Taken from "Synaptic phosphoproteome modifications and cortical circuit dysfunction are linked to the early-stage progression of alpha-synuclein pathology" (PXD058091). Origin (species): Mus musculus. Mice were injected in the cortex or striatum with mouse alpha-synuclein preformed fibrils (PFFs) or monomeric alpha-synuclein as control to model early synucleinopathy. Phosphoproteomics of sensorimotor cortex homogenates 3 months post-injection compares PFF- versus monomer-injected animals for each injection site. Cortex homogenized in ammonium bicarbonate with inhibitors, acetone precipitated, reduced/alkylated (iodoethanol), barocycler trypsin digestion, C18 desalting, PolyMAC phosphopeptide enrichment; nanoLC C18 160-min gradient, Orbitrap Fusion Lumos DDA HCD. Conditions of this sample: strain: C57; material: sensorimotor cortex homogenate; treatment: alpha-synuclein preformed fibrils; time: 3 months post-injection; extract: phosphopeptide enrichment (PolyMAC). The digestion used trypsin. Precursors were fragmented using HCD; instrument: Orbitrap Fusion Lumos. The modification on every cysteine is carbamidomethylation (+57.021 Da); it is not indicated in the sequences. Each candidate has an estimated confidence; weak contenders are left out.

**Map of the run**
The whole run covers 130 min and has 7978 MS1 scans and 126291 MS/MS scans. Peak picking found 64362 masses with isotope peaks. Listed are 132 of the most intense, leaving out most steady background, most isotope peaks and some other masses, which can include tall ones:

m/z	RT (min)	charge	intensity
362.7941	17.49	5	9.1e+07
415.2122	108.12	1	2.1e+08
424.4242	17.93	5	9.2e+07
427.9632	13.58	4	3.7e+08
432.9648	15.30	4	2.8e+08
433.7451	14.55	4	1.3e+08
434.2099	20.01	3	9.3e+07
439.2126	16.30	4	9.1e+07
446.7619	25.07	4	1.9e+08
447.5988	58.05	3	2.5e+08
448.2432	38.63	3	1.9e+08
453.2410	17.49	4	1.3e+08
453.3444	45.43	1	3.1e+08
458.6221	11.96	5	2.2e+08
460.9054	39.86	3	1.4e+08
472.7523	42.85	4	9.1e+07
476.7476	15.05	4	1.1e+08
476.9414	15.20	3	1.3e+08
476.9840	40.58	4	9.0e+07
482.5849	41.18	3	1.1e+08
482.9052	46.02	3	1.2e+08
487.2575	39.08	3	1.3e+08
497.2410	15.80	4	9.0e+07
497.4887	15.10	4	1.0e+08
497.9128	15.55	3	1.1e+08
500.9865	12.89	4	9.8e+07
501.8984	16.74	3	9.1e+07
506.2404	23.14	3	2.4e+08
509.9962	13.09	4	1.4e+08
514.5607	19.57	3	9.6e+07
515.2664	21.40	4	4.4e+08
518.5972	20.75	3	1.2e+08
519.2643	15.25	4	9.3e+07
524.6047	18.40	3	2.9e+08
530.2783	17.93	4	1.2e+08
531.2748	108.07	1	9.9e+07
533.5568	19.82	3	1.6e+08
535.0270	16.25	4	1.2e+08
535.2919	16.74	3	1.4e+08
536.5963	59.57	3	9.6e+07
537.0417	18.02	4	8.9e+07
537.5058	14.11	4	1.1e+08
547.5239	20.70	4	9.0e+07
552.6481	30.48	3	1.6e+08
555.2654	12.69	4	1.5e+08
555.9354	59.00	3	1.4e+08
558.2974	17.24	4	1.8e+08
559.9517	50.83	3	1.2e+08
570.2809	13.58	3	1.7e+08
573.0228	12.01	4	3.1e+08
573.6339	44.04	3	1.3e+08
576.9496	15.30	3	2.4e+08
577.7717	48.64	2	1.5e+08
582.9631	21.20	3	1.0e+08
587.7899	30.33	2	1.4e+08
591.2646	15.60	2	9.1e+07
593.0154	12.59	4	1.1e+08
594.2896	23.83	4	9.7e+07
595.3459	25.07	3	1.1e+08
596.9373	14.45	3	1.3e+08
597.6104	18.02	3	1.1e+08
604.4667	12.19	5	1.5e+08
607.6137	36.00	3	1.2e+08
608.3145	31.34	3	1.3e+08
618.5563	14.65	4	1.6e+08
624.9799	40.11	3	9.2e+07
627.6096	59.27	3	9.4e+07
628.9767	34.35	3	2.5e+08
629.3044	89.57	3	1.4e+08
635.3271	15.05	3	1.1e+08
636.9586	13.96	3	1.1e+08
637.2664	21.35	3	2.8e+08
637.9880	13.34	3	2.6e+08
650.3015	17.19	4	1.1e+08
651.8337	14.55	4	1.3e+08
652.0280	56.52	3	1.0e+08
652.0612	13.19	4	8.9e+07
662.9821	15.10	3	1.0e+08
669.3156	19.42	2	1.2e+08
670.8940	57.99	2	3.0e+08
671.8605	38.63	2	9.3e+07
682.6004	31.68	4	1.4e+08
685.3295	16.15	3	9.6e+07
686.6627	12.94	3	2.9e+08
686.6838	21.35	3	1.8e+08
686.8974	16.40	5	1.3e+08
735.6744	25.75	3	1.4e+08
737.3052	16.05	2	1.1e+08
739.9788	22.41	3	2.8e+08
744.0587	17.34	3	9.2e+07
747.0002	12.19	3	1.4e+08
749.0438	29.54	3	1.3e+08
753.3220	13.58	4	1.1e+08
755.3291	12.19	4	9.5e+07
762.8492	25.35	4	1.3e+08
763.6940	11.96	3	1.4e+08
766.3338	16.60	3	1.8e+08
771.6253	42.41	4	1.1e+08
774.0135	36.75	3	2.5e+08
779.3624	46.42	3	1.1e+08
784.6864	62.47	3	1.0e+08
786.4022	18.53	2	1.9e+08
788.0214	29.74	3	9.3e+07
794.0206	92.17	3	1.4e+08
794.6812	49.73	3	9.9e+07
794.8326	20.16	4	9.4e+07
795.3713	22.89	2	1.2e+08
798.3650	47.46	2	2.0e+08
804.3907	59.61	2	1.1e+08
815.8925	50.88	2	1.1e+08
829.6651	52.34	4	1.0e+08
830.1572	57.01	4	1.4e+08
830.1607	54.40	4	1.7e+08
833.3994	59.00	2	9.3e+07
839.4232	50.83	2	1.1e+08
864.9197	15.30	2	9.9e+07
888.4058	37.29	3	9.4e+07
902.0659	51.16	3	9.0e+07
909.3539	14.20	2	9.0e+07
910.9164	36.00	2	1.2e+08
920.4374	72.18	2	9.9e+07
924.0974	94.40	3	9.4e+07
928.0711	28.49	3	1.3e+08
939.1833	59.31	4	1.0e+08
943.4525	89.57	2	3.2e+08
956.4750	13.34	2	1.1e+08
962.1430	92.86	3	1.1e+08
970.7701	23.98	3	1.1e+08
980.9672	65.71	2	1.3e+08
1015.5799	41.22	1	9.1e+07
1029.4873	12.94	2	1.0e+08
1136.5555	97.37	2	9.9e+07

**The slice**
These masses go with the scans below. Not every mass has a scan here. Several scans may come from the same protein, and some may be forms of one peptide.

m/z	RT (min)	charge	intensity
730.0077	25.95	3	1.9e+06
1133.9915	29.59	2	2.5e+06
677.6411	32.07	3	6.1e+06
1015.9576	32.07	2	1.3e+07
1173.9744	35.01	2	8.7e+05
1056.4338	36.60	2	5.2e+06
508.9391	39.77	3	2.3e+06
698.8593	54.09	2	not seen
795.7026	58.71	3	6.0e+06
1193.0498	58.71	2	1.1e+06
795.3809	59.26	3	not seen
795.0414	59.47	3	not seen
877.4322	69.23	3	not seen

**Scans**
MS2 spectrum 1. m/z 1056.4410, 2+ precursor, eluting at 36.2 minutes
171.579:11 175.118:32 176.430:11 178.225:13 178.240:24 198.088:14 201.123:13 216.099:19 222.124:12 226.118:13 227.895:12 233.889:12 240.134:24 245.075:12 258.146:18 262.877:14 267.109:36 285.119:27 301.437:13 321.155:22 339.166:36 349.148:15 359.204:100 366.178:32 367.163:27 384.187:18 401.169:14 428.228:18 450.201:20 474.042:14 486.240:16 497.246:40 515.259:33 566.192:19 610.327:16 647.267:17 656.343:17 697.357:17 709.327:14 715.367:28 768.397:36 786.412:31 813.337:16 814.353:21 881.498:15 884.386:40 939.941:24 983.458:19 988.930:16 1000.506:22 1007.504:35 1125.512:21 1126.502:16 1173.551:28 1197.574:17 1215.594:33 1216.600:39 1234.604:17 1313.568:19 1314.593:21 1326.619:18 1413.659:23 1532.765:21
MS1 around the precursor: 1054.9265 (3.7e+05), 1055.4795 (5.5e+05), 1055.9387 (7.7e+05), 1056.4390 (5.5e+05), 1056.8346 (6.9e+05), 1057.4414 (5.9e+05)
Assignment: QSS[+79.9663]VTSQSQDVASLSS[+79.9663]PSR picked at isotope +1
Match probability: 0.55
Runners-up: QSSVT[+79.9663]SQSQDVASLSS[+79.9663]PSR picked at isotope +1 [0.15]; QS[+79.9663]SVTSQSQDVASLSS[+79.9663]PSR picked at isotope +1 [0.15]; QSSVTS[+79.9663]QSQDVASLSS[+79.9663]PSR picked at isotope +1 [0.10]
From: Calcium-transporting ATPase (Atp2b2, S4R1C4)
Ions assigned (top candidate):
171.579 11 ?
175.118 32 y1
176.430 11 ?
178.225 13 ?
178.240 24 ?
198.088 14 b2-H2O
201.123 13 ?
216.099 19 b2
222.124 12 ?
226.118 13 ?
227.895 12 ?
233.889 12 ?
240.134 24 internal VAS-H2O
245.075 12 ?
258.146 18 internal VAS
262.877 14 ?
267.109 36 ?
285.119 27 b3-H3PO4
301.437 13 ?
321.155 22 ?
339.166 36 ?
349.148 15 ?
359.204 100 y3
366.178 32 ?
367.163 27 ?
384.187 18 b4-H3PO4
401.169 14 ?
428.228 18 y4-H3PO4
450.201 20 ?
474.042 14 ?
486.240 16 ?
497.246 40 ?
515.259 33 y5-H3PO4
566.192 19 b5-NH3
610.327 16 ?
647.267 17 ?
656.343 17 ?
697.357 17 ?
709.327 14 ?
715.367 28 y7-H3PO4
768.397 36 ?
786.412 31 y8-H3PO4
813.337 16 y7
814.353 21 ?
881.498 15 ?
884.386 40 y8
939.941 24 ?
983.458 19 y9
988.930 16 ?
1000.506 22 y10-H3PO4
1007.504 35 ?
1125.512 21 ?
1126.502 16 ?
1173.551 28 ?
1197.574 17 ?
1215.594 33 y12-H3PO4
1216.600 39 y12-H3PO4 isotope
1234.604 17 ?
1313.568 19 y12
1314.593 21 ?
1326.619 18 ?
1413.659 23 ?
1532.765 21 ?

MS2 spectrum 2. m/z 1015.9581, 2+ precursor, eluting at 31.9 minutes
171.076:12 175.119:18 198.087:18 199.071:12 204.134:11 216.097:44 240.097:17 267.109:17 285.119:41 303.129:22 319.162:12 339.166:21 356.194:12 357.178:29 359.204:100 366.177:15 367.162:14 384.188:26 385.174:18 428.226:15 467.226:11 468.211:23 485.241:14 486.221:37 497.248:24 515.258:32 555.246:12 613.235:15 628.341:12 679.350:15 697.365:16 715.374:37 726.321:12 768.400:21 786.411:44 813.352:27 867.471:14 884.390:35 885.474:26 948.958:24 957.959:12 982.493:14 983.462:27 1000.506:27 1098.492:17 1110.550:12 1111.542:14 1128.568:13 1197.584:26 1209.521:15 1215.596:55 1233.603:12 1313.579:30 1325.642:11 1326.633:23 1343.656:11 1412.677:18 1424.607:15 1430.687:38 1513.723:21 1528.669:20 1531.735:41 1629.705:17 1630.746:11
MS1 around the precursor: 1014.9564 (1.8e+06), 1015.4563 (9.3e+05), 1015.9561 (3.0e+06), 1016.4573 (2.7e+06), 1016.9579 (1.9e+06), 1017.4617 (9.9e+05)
Assignment: QSSVTSQSQDVASLSS[+79.9663]PSR
Match probability: 0.98
From: Calcium-transporting ATPase (Atp2b2, S4R1C4)
Ions assigned:
171.076 12 ?
175.119 18 y1
198.087 18 b2-H2O
199.071 12 b2-NH3
204.134 11 ?
216.097 44 b2
240.097 17 ?
267.109 17 ?
285.119 41 b3-H2O
303.129 22 b3
319.162 12 ?
339.166 21 ?
356.194 12 ?
357.178 29 ?
359.204 100 y3
366.177 15 ?
367.162 14 ?
384.188 26 b4-H2O
385.174 18 b4-NH3
428.226 15 y4-H3PO4
467.226 11 ?
468.211 23 ?
485.241 14 b5-H2O
486.221 37 b5-NH3
497.248 24 ?
515.258 32 y5-H3PO4
555.246 12 ?
613.235 15 y5
628.341 12 y6-H3PO4
679.350 15 ?
697.365 16 ?
715.374 37 y7-H3PO4
726.321 12 y6
768.400 21 ?
786.411 44 y8-H3PO4
813.352 27 y7
867.471 14 ?
884.390 35 y8
885.474 26 y9-H3PO4
948.958 24 ?
957.959 12 ?
982.493 14 ?
983.462 27 y9
1000.506 27 y10-H3PO4
1098.492 17 y10
1110.550 12 ?
1111.542 14 ?
1128.568 13 y11-H3PO4
1197.584 26 ?
1209.521 15 y11-NH3
1215.596 55 y12-H3PO4
1233.603 12 ?
1313.579 30 y12
1325.642 11 ?
1326.633 23 ?
1343.656 11 y13-H3PO4
1412.677 18 ?
1424.607 15 y13-NH3
1430.687 38 y14-H3PO4
1513.723 21 ?
1528.669 20 y14
1531.735 41 y15-H3PO4
1629.705 17 y15
1630.746 11 ?

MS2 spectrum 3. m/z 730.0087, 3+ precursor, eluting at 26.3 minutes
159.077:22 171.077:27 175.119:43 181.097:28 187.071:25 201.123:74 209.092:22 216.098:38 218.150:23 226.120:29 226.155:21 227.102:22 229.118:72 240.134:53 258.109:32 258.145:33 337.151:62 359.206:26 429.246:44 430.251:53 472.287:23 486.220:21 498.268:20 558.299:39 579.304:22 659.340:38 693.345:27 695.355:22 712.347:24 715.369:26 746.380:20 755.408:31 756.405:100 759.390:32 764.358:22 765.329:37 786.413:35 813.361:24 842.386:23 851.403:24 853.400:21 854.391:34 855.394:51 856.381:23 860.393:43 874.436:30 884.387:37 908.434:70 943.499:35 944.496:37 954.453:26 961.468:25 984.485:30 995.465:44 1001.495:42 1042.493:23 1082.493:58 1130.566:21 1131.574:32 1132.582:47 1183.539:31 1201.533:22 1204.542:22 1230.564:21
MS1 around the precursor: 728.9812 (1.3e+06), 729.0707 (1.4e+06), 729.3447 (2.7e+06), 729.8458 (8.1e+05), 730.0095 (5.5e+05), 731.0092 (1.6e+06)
Assignment: RQSSVTSQSQDVASLSS[+79.9663]PSR picked at isotope +1
Match probability: 0.65
Runners-up: RQSSVTSQSQDVASLS[+79.9663]SPSR picked at isotope +1 [0.25]
From: Calcium-transporting ATPase (Atp2b2, S4R1C4)
Ions assigned (top candidate):
159.077 22 ?
171.077 27 ?
175.119 43 y1
181.097 28 ?
187.071 25 ?
201.123 74 ?
209.092 22 ?
216.098 38 ?
218.150 23 ?
226.120 29 ?
226.155 21 ?
227.102 22 ?
229.118 72 ?
240.134 53 ?
258.109 32 ?
258.145 33 ?
337.151 62 ?
359.206 26 y3
429.246 44 ?
430.251 53 ?
472.287 23 ?
486.220 21 ?
498.268 20 ?
558.299 39 b5
579.304 22 ?
659.340 38 b6
693.345 27 ?
695.355 22 ?
712.347 24 ?
715.369 26 y7-H3PO4
746.380 20 b7
755.408 31 ?
756.405 100 ?
759.390 32 ?
764.358 22 ?
765.329 37 ?
786.413 35 y8-H3PO4
813.361 24 ?
842.386 23 ?
851.403 24 ?
853.400 21 ?
854.391 34 ?
855.394 51 ?
856.381 23 y16-NH3²⁺
860.393 43 ?
874.436 30 b8
884.387 37 y8
908.434 70 ?
943.499 35 ?
944.496 37 ?
954.453 26 ?
961.468 25 b9
984.485 30 ?
995.465 44 ?
1001.495 42 ?
1042.493 23 ?
1082.493 58 ?
1130.566 21 ?
1131.574 32 ?
1132.582 47 ?
1183.539 31 ?
1201.533 22 ?
1204.542 22 ?
1230.564 21 ?

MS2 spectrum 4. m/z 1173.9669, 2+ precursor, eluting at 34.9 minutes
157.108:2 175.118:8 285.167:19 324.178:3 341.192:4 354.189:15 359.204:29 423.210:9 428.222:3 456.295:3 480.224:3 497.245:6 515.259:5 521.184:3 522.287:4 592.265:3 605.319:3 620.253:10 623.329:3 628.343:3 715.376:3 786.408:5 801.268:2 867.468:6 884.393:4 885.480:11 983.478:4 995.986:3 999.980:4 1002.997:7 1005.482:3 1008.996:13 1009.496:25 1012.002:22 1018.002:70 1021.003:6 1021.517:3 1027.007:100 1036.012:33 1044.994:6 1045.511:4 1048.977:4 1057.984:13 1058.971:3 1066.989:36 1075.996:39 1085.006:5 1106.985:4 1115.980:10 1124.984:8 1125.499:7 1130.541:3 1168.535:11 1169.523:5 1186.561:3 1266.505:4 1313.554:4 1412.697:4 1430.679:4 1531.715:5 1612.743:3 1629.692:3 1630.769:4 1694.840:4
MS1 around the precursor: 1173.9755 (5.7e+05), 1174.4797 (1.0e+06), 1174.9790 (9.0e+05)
Against scan 2, this peptide measures about 316.02 Da heavier. Shared peaks include that scan's y1, y3, y8, y12 and y15.
Assignment: RQS[+79.9663]S[+79.9663]VTSQSQDVASLSS[+79.9663]PSR
Match probability: 0.95
From: Calcium-transporting ATPase (Atp2b2, S4R1C4)
Ions assigned:
157.108 2 y1-H2O
175.118 8 y1
285.167 19 b2
324.178 3 ?
341.192 4 y3-H2O
354.189 15 b3-H3PO4
359.204 29 y3
423.210 9 ?
428.222 3 y4-H3PO4
456.295 3 ?
480.224 3 ?
497.245 6 ?
515.259 5 y5-H3PO4
521.184 3 b4-H3PO4
522.287 4 ?
592.265 3 ?
605.319 3 ?
620.253 10 b5-H3PO4
623.329 3 ?
628.343 3 y6-H3PO4
715.376 3 y7-H3PO4
786.408 5 y8-H3PO4
801.268 2 b6-H2O
867.468 6 ?
884.393 4 y8
885.480 11 y9-H3PO4
983.478 4 ?
995.986 3 ?
999.980 4 ?
1002.997 7 ?
1005.482 3 ?
1008.996 13 ?
1009.496 25 ?
1012.002 22 ?
1018.002 70 ?
1021.003 6 ?
1021.517 3 ?
1027.007 100 ?
1036.012 33 ?
1044.994 6 ?
1045.511 4 ?
1048.977 4 ?
1057.984 13 ?
1058.971 3 ?
1066.989 36 ?
1075.996 39 ?
1085.006 5 ?
1106.985 4 ?
1115.980 10 ?
1124.984 8 precursor-H3PO4²⁺
1125.499 7 ?
1130.541 3 ?
1168.535 11 ?
1169.523 5 ?
1186.561 3 ?
1266.505 4 b11-H3PO4
1313.554 4 y12
1412.697 4 ?
1430.679 4 y14-H3PO4
1531.715 5 y15-H3PO4
1612.743 3 ?
1629.692 3 y15
1630.769 4 ?
1694.840 4 ?

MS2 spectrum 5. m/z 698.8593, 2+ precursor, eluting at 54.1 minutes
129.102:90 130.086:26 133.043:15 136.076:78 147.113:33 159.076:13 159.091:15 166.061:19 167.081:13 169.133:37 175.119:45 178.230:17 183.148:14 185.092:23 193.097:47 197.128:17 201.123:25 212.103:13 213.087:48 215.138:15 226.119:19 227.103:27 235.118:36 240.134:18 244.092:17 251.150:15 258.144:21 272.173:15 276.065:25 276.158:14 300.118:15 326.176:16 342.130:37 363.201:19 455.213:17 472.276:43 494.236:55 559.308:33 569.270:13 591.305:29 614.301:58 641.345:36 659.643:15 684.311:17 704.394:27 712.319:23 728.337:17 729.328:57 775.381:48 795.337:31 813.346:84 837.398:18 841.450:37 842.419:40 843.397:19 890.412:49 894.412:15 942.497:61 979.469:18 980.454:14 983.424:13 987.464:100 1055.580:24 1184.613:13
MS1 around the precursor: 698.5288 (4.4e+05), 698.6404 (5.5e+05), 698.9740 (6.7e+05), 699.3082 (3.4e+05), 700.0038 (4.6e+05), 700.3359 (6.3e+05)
Assignment: DPEITHLIDSTR
Match probability: 0.99
From: Carboxypeptidase M (Cpm, Q80V42)
Ions assigned:
129.102 90 ?
130.086 26 ?
133.043 15 ?
136.076 78 ?
147.113 33 ?
159.076 13 ?
159.091 15 ?
166.061 19 ?
167.081 13 ?
169.133 37 ?
175.119 45 y1
178.230 17 ?
183.148 14 ?
185.092 23 a2
193.097 47 ?
197.128 17 ?
201.123 25 ?
212.103 13 ?
213.087 48 b2
215.138 15 ?
226.119 19 ?
227.103 27 ?
235.118 36 ?
240.134 18 ?
244.092 17 ?
251.150 15 ?
258.144 21 ?
272.173 15 ?
276.065 25 ?
276.158 14 ?
300.118 15 ?
326.176 16 ?
342.130 37 b3
363.201 19 y3
455.213 17 b4
472.276 43 ?
494.236 55 ?
559.308 33 ?
569.270 13 ?
591.305 29 y5
614.301 58 ?
641.345 36 y11²⁺
659.643 15 ?
684.311 17 ?
704.394 27 y6
712.319 23 ?
728.337 17 ?
729.328 57 ?
775.381 48 ?
795.337 31 ?
813.346 84 ?
837.398 18 ?
841.450 37 y7
842.419 40 ?
843.397 19 ?
890.412 49 ?
894.412 15 ?
942.497 61 y8
979.469 18 ?
980.454 14 ?
983.424 13 ?
987.464 100 ?
1055.580 24 y9
1184.613 13 y10

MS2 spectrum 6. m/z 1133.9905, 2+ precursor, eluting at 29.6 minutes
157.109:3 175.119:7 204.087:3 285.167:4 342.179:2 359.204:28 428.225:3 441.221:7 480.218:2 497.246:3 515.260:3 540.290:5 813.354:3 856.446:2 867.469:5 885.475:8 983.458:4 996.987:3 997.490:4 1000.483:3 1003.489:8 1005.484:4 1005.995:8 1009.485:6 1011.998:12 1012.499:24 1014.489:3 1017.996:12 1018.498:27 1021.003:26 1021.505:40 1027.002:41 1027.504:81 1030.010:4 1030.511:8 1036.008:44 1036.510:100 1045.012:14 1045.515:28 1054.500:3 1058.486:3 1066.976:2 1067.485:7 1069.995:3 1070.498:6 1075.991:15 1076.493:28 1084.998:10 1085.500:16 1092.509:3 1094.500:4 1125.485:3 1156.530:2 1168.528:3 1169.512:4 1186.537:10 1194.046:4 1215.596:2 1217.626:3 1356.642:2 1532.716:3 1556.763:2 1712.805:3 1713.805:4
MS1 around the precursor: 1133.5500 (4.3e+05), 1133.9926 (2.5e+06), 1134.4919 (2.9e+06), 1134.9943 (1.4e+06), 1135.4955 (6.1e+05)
Assignment: RQSS[+79.9663]VTSQSQDVASLSS[+79.9663]PSR
Match probability: 0.45
Runners-up: RQS[+79.9663]SVTSQSQDVASLSS[+79.9663]PSR [0.30]; anything else [0.25]
From: Calcium-transporting ATPase (Atp2b2, S4R1C4), if the peptide is right
Ions assigned (top candidate):
157.109 3 y1-H2O
175.119 7 y1
204.087 3 ?
285.167 4 b2
342.179 2 y3-NH3
359.204 28 y3
428.225 3 y4-H3PO4
441.221 7 b4-H3PO4
480.218 2 ?
497.246 3 ?
515.260 3 y5-H3PO4
540.290 5 b5-H3PO4
813.354 3 y7
856.446 2 ?
867.469 5 ?
885.475 8 y9-H3PO4
983.458 4 y9
996.987 3 ?
997.490 4 ?
1000.483 3 ?
1003.489 8 ?
1005.484 4 ?
1005.995 8 ?
1009.485 6 ?
1011.998 12 ?
1012.499 24 ?
1014.489 3 ?
1017.996 12 ?
1018.498 27 ?
1021.003 26 ?
1021.505 40 ?
1027.002 41 ?
1027.504 81 ?
1030.010 4 ?
1030.511 8 ?
1036.008 44 ?
1036.510 100 ?
1045.012 14 ?
1045.515 28 ?
1054.500 3 ?
1058.486 3 ?
1066.976 2 ?
1067.485 7 ?
1069.995 3 ?
1070.498 6 ?
1075.991 15 ?
1076.493 28 ?
1084.998 10 precursor-H3PO4²⁺
1085.500 16 precursor-H3PO4²⁺ isotope
1092.509 3 ?
1094.500 4 ?
1125.485 3 precursor-NH3²⁺
1156.530 2 ?
1168.528 3 ?
1169.512 4 ?
1186.537 10 b11-H3PO4
1194.046 4 ?
1215.596 2 y12-H3PO4
1217.626 3 ?
1356.642 2 b13-H3PO4
1532.716 3 ?
1556.763 2 b15-H3PO4
1712.805 3 ?
1713.805 4 ?

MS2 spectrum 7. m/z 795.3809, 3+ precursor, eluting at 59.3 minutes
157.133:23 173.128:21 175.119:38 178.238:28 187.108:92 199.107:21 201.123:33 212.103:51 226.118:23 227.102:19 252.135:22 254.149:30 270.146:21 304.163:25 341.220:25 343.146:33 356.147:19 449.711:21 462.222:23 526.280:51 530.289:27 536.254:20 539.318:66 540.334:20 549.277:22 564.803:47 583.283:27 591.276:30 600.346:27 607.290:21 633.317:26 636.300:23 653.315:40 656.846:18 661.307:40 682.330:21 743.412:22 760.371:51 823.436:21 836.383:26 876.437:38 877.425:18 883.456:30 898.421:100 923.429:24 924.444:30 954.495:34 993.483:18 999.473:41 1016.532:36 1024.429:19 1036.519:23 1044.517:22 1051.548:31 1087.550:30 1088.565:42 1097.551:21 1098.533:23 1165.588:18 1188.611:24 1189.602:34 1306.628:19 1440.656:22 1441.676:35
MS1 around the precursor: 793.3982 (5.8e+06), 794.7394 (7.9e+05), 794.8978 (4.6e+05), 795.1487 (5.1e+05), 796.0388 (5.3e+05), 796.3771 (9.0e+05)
Assignment: VCVGS[+79.9663]PPGPGLGSSPPGAEGAPSLR picked at isotope +1
Match probability: 0.30
Runners-up: VCVGSPPGPGLGSS[+79.9663]PPGAEGAPSLR picked at isotope +1 [0.20]; VCVGSPPGPGLGS[+79.9663]SPPGAEGAPSLR picked at isotope +1 [0.05]; anything else [0.45]
From: Serine/threonine-protein kinase ULK2 (Ulk2, Q9QY01), if the peptide is right
Ions assigned (top candidate):
157.133 23 ?
173.128 21 ?
175.119 38 y1
178.238 28 ?
187.108 92 ?
199.107 21 ?
201.123 33 ?
212.103 51 ?
226.118 23 ?
227.102 19 ?
252.135 22 ?
254.149 30 ?
270.146 21 ?
304.163 25 ?
341.220 25 ?
343.146 33 ?
356.147 19 ?
449.711 21 ?
462.222 23 ?
526.280 51 y11²⁺
530.289 27 ?
536.254 20 ?
539.318 66 ?
540.334 20 ?
549.277 22 ?
564.803 47 ?
583.283 27 ?
591.276 30 ?
600.346 27 y6
607.290 21 ?
633.317 26 ?
636.300 23 ?
653.315 40 ?
656.846 18 ?
661.307 40 ?
682.330 21 ?
743.412 22 ?
760.371 51 ?
823.436 21 ?
836.383 26 ?
876.437 38 ?
877.425 18 ?
883.456 30 ?
898.421 100 ?
923.429 24 ?
924.444 30 ?
954.495 34 y10
993.483 18 ?
999.473 41 ?
1016.532 36 ?
1024.429 19 ?
1036.519 23 ?
1044.517 22 ?
1051.548 31 y11
1087.550 30 ?
1088.565 42 ?
1097.551 21 ?
1098.533 23 ?
1165.588 18 ?
1188.611 24 ?
1189.602 34 ?
1306.628 19 ?
1440.656 22 ?
1441.676 35 ?

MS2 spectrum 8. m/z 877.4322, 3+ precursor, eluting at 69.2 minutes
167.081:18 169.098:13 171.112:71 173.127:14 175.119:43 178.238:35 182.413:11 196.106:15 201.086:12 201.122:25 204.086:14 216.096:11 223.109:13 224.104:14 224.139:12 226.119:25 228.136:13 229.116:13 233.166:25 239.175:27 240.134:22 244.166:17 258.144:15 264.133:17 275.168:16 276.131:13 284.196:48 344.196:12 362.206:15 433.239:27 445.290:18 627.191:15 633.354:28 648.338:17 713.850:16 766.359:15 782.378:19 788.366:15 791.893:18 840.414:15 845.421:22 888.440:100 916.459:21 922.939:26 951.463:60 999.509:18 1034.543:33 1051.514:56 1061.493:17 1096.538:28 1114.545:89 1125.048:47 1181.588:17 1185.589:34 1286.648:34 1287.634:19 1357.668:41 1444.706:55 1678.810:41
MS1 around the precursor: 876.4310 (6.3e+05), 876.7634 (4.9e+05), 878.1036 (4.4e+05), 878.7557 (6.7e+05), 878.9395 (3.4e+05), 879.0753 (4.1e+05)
Assignment: AVLFTVGS[+79.9663]PPHSATAPTCTHMVLR
Match probability: 0.90
From: Serine/threonine-protein kinase ULK2 (Ulk2, Q9QY01)
Ions assigned:
167.081 18 ?
169.098 13 internal AP
171.112 71 b2
173.127 14 internal TV-CO
175.119 43 y1
178.238 35 ?
182.413 11 ?
196.106 15 ?
201.086 12 ?
201.122 25 internal TV
204.086 14 ?
216.096 11 ?
223.109 13 ?
224.104 14 ?
224.139 12 ?
226.119 25 ?
228.136 13 ?
229.116 13 ?
233.166 25 ?
239.175 27 ?
240.134 22 internal TVG-H2O
244.166 17 ?
258.144 15 internal TVG
264.133 17 ?
275.168 16 ?
276.131 13 ?
284.196 48 b3
344.196 12 internal LFT-H2O
362.206 15 internal LFT
433.239 27 ?
445.290 18 ?
627.191 15 ?
633.354 28 ?
648.338 17 ?
713.850 16 y13-H2O²⁺
766.359 15 ?
782.378 19 y14-H2O²⁺
788.366 15 ?
791.893 18 ?
840.414 15 ?
845.421 22 ?
888.440 100 y16²⁺
916.459 21 y7
922.939 26 y17-H3PO4²⁺
951.463 60 y18-H3PO4²⁺
999.509 18 ?
1034.543 33 ?
1051.514 56 y20-H3PO4²⁺
1061.493 17 ?
1096.538 28 y9-H2O
1114.545 89 y9
1125.048 47 y21-H3PO4²⁺
1181.588 17 y22-H3PO4²⁺
1185.589 34 y10
1286.648 34 y11
1287.634 19 ?
1357.668 41 y12
1444.706 55 y13
1678.810 41 y15

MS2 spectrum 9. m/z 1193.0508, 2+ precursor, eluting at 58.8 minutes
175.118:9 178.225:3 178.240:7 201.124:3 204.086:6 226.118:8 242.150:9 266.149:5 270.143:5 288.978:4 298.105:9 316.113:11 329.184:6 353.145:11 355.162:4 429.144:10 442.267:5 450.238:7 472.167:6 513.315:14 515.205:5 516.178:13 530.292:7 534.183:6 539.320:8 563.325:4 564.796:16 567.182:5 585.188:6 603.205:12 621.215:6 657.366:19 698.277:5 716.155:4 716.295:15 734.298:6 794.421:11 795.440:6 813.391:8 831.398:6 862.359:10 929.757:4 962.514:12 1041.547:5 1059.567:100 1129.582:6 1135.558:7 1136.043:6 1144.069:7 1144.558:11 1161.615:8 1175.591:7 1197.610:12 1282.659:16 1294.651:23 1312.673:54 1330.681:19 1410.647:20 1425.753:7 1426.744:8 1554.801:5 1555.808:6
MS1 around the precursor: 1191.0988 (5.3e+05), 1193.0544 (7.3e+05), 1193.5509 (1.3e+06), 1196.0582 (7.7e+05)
Assignment: EADMSSIQIPSS[+79.9663]PPAHGSPQLR
Match probability: 0.98
From: Serine/threonine-protein phosphatase 6 regulatory subunit 1 (Ppp6r1, Q7TSI3)
Ions assigned:
175.118 9 y1
178.225 3 ?
178.240 7 ?
201.124 3 internal SI
204.086 6 ?
226.118 8 internal PQ
242.150 9 internal IQ
266.149 5 internal PPA
270.143 5 ?
288.978 4 ?
298.105 9 b3-H2O
316.113 11 b3
329.184 6 internal SIQ
353.145 11 ?
355.162 4 ?
429.144 10 b4-H2O
442.267 5 internal SIQI
450.238 7 ?
472.167 6 ?
513.315 14 y4
515.205 5 ?
516.178 13 b5-H2O
530.292 7 ?
534.183 6 b5
539.320 8 ?
563.325 4 ?
564.796 16 y11-H3PO4²⁺
567.182 5 ?
585.188 6 ?
603.205 12 b6-H2O
621.215 6 b6
657.366 19 y6
698.277 5 ?
716.155 4 ?
716.295 15 b7-H2O
734.298 6 b7
794.421 11 y7
795.440 6 ?
813.391 8 ?
831.398 6 ?
862.359 10 b8
929.757 4 ?
962.514 12 y9
1041.547 5 y10-H2O
1059.567 100 y10
1129.582 6 ?
1135.558 7 ?
1136.043 6 ?
1144.069 7 ?
1144.558 11 ?
1161.615 8 ?
1175.591 7 ?
1197.610 12 ?
1282.659 16 ?
1294.651 23 ?
1312.673 54 y13-H3PO4
1330.681 19 ?
1410.647 20 y13
1425.753 7 y14-H3PO4
1426.744 8 y14-H3PO4 isotope
1554.801 5 ?
1555.808 6 ?

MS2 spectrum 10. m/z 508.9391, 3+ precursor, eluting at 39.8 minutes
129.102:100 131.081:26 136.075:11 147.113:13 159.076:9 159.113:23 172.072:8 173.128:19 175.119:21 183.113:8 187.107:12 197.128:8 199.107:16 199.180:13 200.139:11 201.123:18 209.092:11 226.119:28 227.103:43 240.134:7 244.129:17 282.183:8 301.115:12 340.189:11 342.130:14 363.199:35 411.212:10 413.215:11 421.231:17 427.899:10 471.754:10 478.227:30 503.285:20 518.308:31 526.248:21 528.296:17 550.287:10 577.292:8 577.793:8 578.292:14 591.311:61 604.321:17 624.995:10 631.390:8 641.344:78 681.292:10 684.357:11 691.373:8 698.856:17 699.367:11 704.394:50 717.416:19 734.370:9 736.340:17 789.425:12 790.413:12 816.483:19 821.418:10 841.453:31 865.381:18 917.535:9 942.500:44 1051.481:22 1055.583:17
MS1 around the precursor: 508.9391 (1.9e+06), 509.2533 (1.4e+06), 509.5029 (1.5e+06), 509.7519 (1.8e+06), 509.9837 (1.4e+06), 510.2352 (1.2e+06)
Relative to scan 5, the neutral mass is about 128.09 Da heavier. Shared peaks include scan 5's y1, y3, y5, y6, y7, y8, y9 and y11²⁺.
Assignment: KDPEITHLIDSTR
Match probability: 0.99
From: Carboxypeptidase M (Cpm, Q80V42)
Ions assigned:
129.102 100 ?
131.081 26 ?
136.075 11 ?
147.113 13 ?
159.076 9 ?
159.113 23 ?
172.072 8 ?
173.128 19 ?
175.119 21 y1
183.113 8 ?
187.107 12 ?
197.128 8 ?
199.107 16 ?
199.180 13 ?
200.139 11 ?
201.123 18 ?
209.092 11 ?
226.119 28 b2-H2O
227.103 43 b2-NH3
240.134 7 ?
244.129 17 b2
282.183 8 ?
301.115 12 ?
340.189 11 internal PEI
342.130 14 internal DPE
363.199 35 y3
411.212 10 b7²⁺
413.215 11 ?
421.231 17 y7²⁺
427.899 10 y11³⁺
471.754 10 y8²⁺
478.227 30 y4
503.285 20 ?
518.308 31 ?
526.248 21 ?
528.296 17 y9²⁺
550.287 10 ?
577.292 8 ?
577.793 8 ?
578.292 14 internal PEITH
591.311 61 y5
604.321 17 ?
624.995 10 ?
631.390 8 ?
641.344 78 y11²⁺
681.292 10 ?
684.357 11 b6
691.373 8 internal PEITHL
698.856 17 y12²⁺
699.367 11 ?
704.394 50 y6
717.416 19 ?
734.370 9 ?
736.340 17 ?
789.425 12 ?
790.413 12 ?
816.483 19 ?
821.418 10 b7
841.453 31 y7
865.381 18 ?
917.535 9 ?
942.500 44 y8
1051.481 22 ?
1055.583 17 y9
Probably mixed in: GDQLLSVNGVSVEGEHHEK (4+, m/z 509.25): y1 147.113, b3 301.115, y3 413.215, y6 736.340, y7 865.381, y9 1051.481

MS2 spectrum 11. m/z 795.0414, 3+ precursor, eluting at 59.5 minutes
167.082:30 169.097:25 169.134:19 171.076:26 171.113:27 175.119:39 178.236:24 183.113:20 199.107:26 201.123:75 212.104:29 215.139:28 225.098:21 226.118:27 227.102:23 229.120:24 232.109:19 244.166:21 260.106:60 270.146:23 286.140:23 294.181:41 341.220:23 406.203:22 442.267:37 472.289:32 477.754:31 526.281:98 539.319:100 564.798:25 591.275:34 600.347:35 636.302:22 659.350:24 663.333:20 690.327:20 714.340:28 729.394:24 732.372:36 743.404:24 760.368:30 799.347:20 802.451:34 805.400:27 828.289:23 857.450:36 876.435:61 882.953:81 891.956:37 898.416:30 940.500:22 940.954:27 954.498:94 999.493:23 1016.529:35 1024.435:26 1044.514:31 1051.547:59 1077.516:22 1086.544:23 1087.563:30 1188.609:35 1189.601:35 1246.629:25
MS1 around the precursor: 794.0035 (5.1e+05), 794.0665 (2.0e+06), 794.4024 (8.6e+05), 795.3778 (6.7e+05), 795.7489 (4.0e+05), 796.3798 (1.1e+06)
Assignment: VCVGSPPGPGLGSS[+79.9663]PPGAEGAPSLR
Match probability: 0.55
Runners-up: VCVGSPPGPGLGS[+79.9663]SPPGAEGAPSLR [0.20]; VCVGS[+79.9663]PPGPGLGSSPPGAEGAPSLR [0.15]
From: Serine/threonine-protein kinase ULK2 (Ulk2, Q9QY01)
Ions assigned (top candidate):
167.082 30 ?
169.097 25 ?
169.134 19 ?
171.076 26 ?
171.113 27 ?
175.119 39 y1
178.236 24 ?
183.113 20 ?
199.107 26 ?
201.123 75 ?
212.104 29 internal GPG
215.139 28 ?
225.098 21 ?
226.118 27 internal PGA
227.102 23 ?
229.120 24 ?
232.109 19 a2
244.166 21 ?
260.106 60 b2
270.146 23 ?
286.140 23 ?
294.181 41 ?
341.220 23 ?
406.203 22 ?
442.267 37 ?
472.289 32 y4
477.754 31 y10²⁺
526.281 98 y11²⁺
539.319 100 ?
564.798 25 ?
591.275 34 ?
600.347 35 y6
636.302 22 ?
659.350 24 ?
663.333 20 ?
690.327 20 ?
714.340 28 ?
729.394 24 y7
732.372 36 ?
743.404 24 ?
760.368 30 ?
799.347 20 ?
802.451 34 ?
805.400 27 ?
828.289 23 ?
857.450 36 y9
876.435 61 ?
882.953 81 ?
891.956 37 y20-H3PO4²⁺
898.416 30 ?
940.500 22 ?
940.954 27 y20²⁺
954.498 94 y10
999.493 23 ?
1016.529 35 ?
1024.435 26 ?
1044.514 31 ?
1051.547 59 y11
1077.516 22 ?
1086.544 23 ?
1087.563 30 ?
1188.609 35 ?
1189.601 35 ?
1246.629 25 ?

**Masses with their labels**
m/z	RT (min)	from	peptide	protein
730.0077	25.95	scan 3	RQSSVTSQSQDVASLSS[+79.9663]PSR picked at isotope +1 (site uncertain)	Atp2b2
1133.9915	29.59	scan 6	RQSS[+79.9663]VTSQSQDVASLSS[+79.9663]PSR (only a guess)	Atp2b2, if the peptide is right
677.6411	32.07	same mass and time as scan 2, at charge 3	QSSVTSQSQDVASLSS[+79.9663]PSR	Atp2b2
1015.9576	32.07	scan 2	QSSVTSQSQDVASLSS[+79.9663]PSR	Atp2b2
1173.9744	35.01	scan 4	RQS[+79.9663]S[+79.9663]VTSQSQDVASLSS[+79.9663]PSR	Atp2b2
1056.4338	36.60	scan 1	QSS[+79.9663]VTSQSQDVASLSS[+79.9663]PSR picked at isotope +1 (site uncertain)	Atp2b2
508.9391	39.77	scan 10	KDPEITHLIDSTR	Cpm
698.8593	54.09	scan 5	DPEITHLIDSTR	Cpm
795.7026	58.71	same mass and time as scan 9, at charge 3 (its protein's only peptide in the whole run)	EADMSSIQIPSS[+79.9663]PPAHGSPQLR	Ppp6r1 (rests on one peptide)
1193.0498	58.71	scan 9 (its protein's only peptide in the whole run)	EADMSSIQIPSS[+79.9663]PPAHGSPQLR	Ppp6r1 (rests on one peptide)
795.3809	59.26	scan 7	VCVGS[+79.9663]PPGPGLGSSPPGAEGAPSLR picked at isotope +1 (only a guess)	Ulk2, if the peptide is right
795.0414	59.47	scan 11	VCVGSPPGPGLGSS[+79.9663]PPGAEGAPSLR (site uncertain)	Ulk2
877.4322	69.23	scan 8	AVLFTVGS[+79.9663]PPHSATAPTCTHMVLR	Ulk2

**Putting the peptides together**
- Scans 1, 2, 3 and 4: 2 peptides of Calcium-transporting ATPase (Atp2b2, S4R1C4). These scans cover residues 1114-1133 of its 1154 residues. Scan 6 may belong here too.
- Scans 5 and 10: 2 peptides of Carboxypeptidase M (Cpm, Q80V42). These scans cover residues 106-118 of its 443 residues.
- Scans 8 and 11: 2 peptides of Serine/threonine-protein kinase ULK2 (Ulk2, Q9QY01). These scans cover residues 723-746 and 768-792 of its 1037 residues. Scan 7 may belong here too.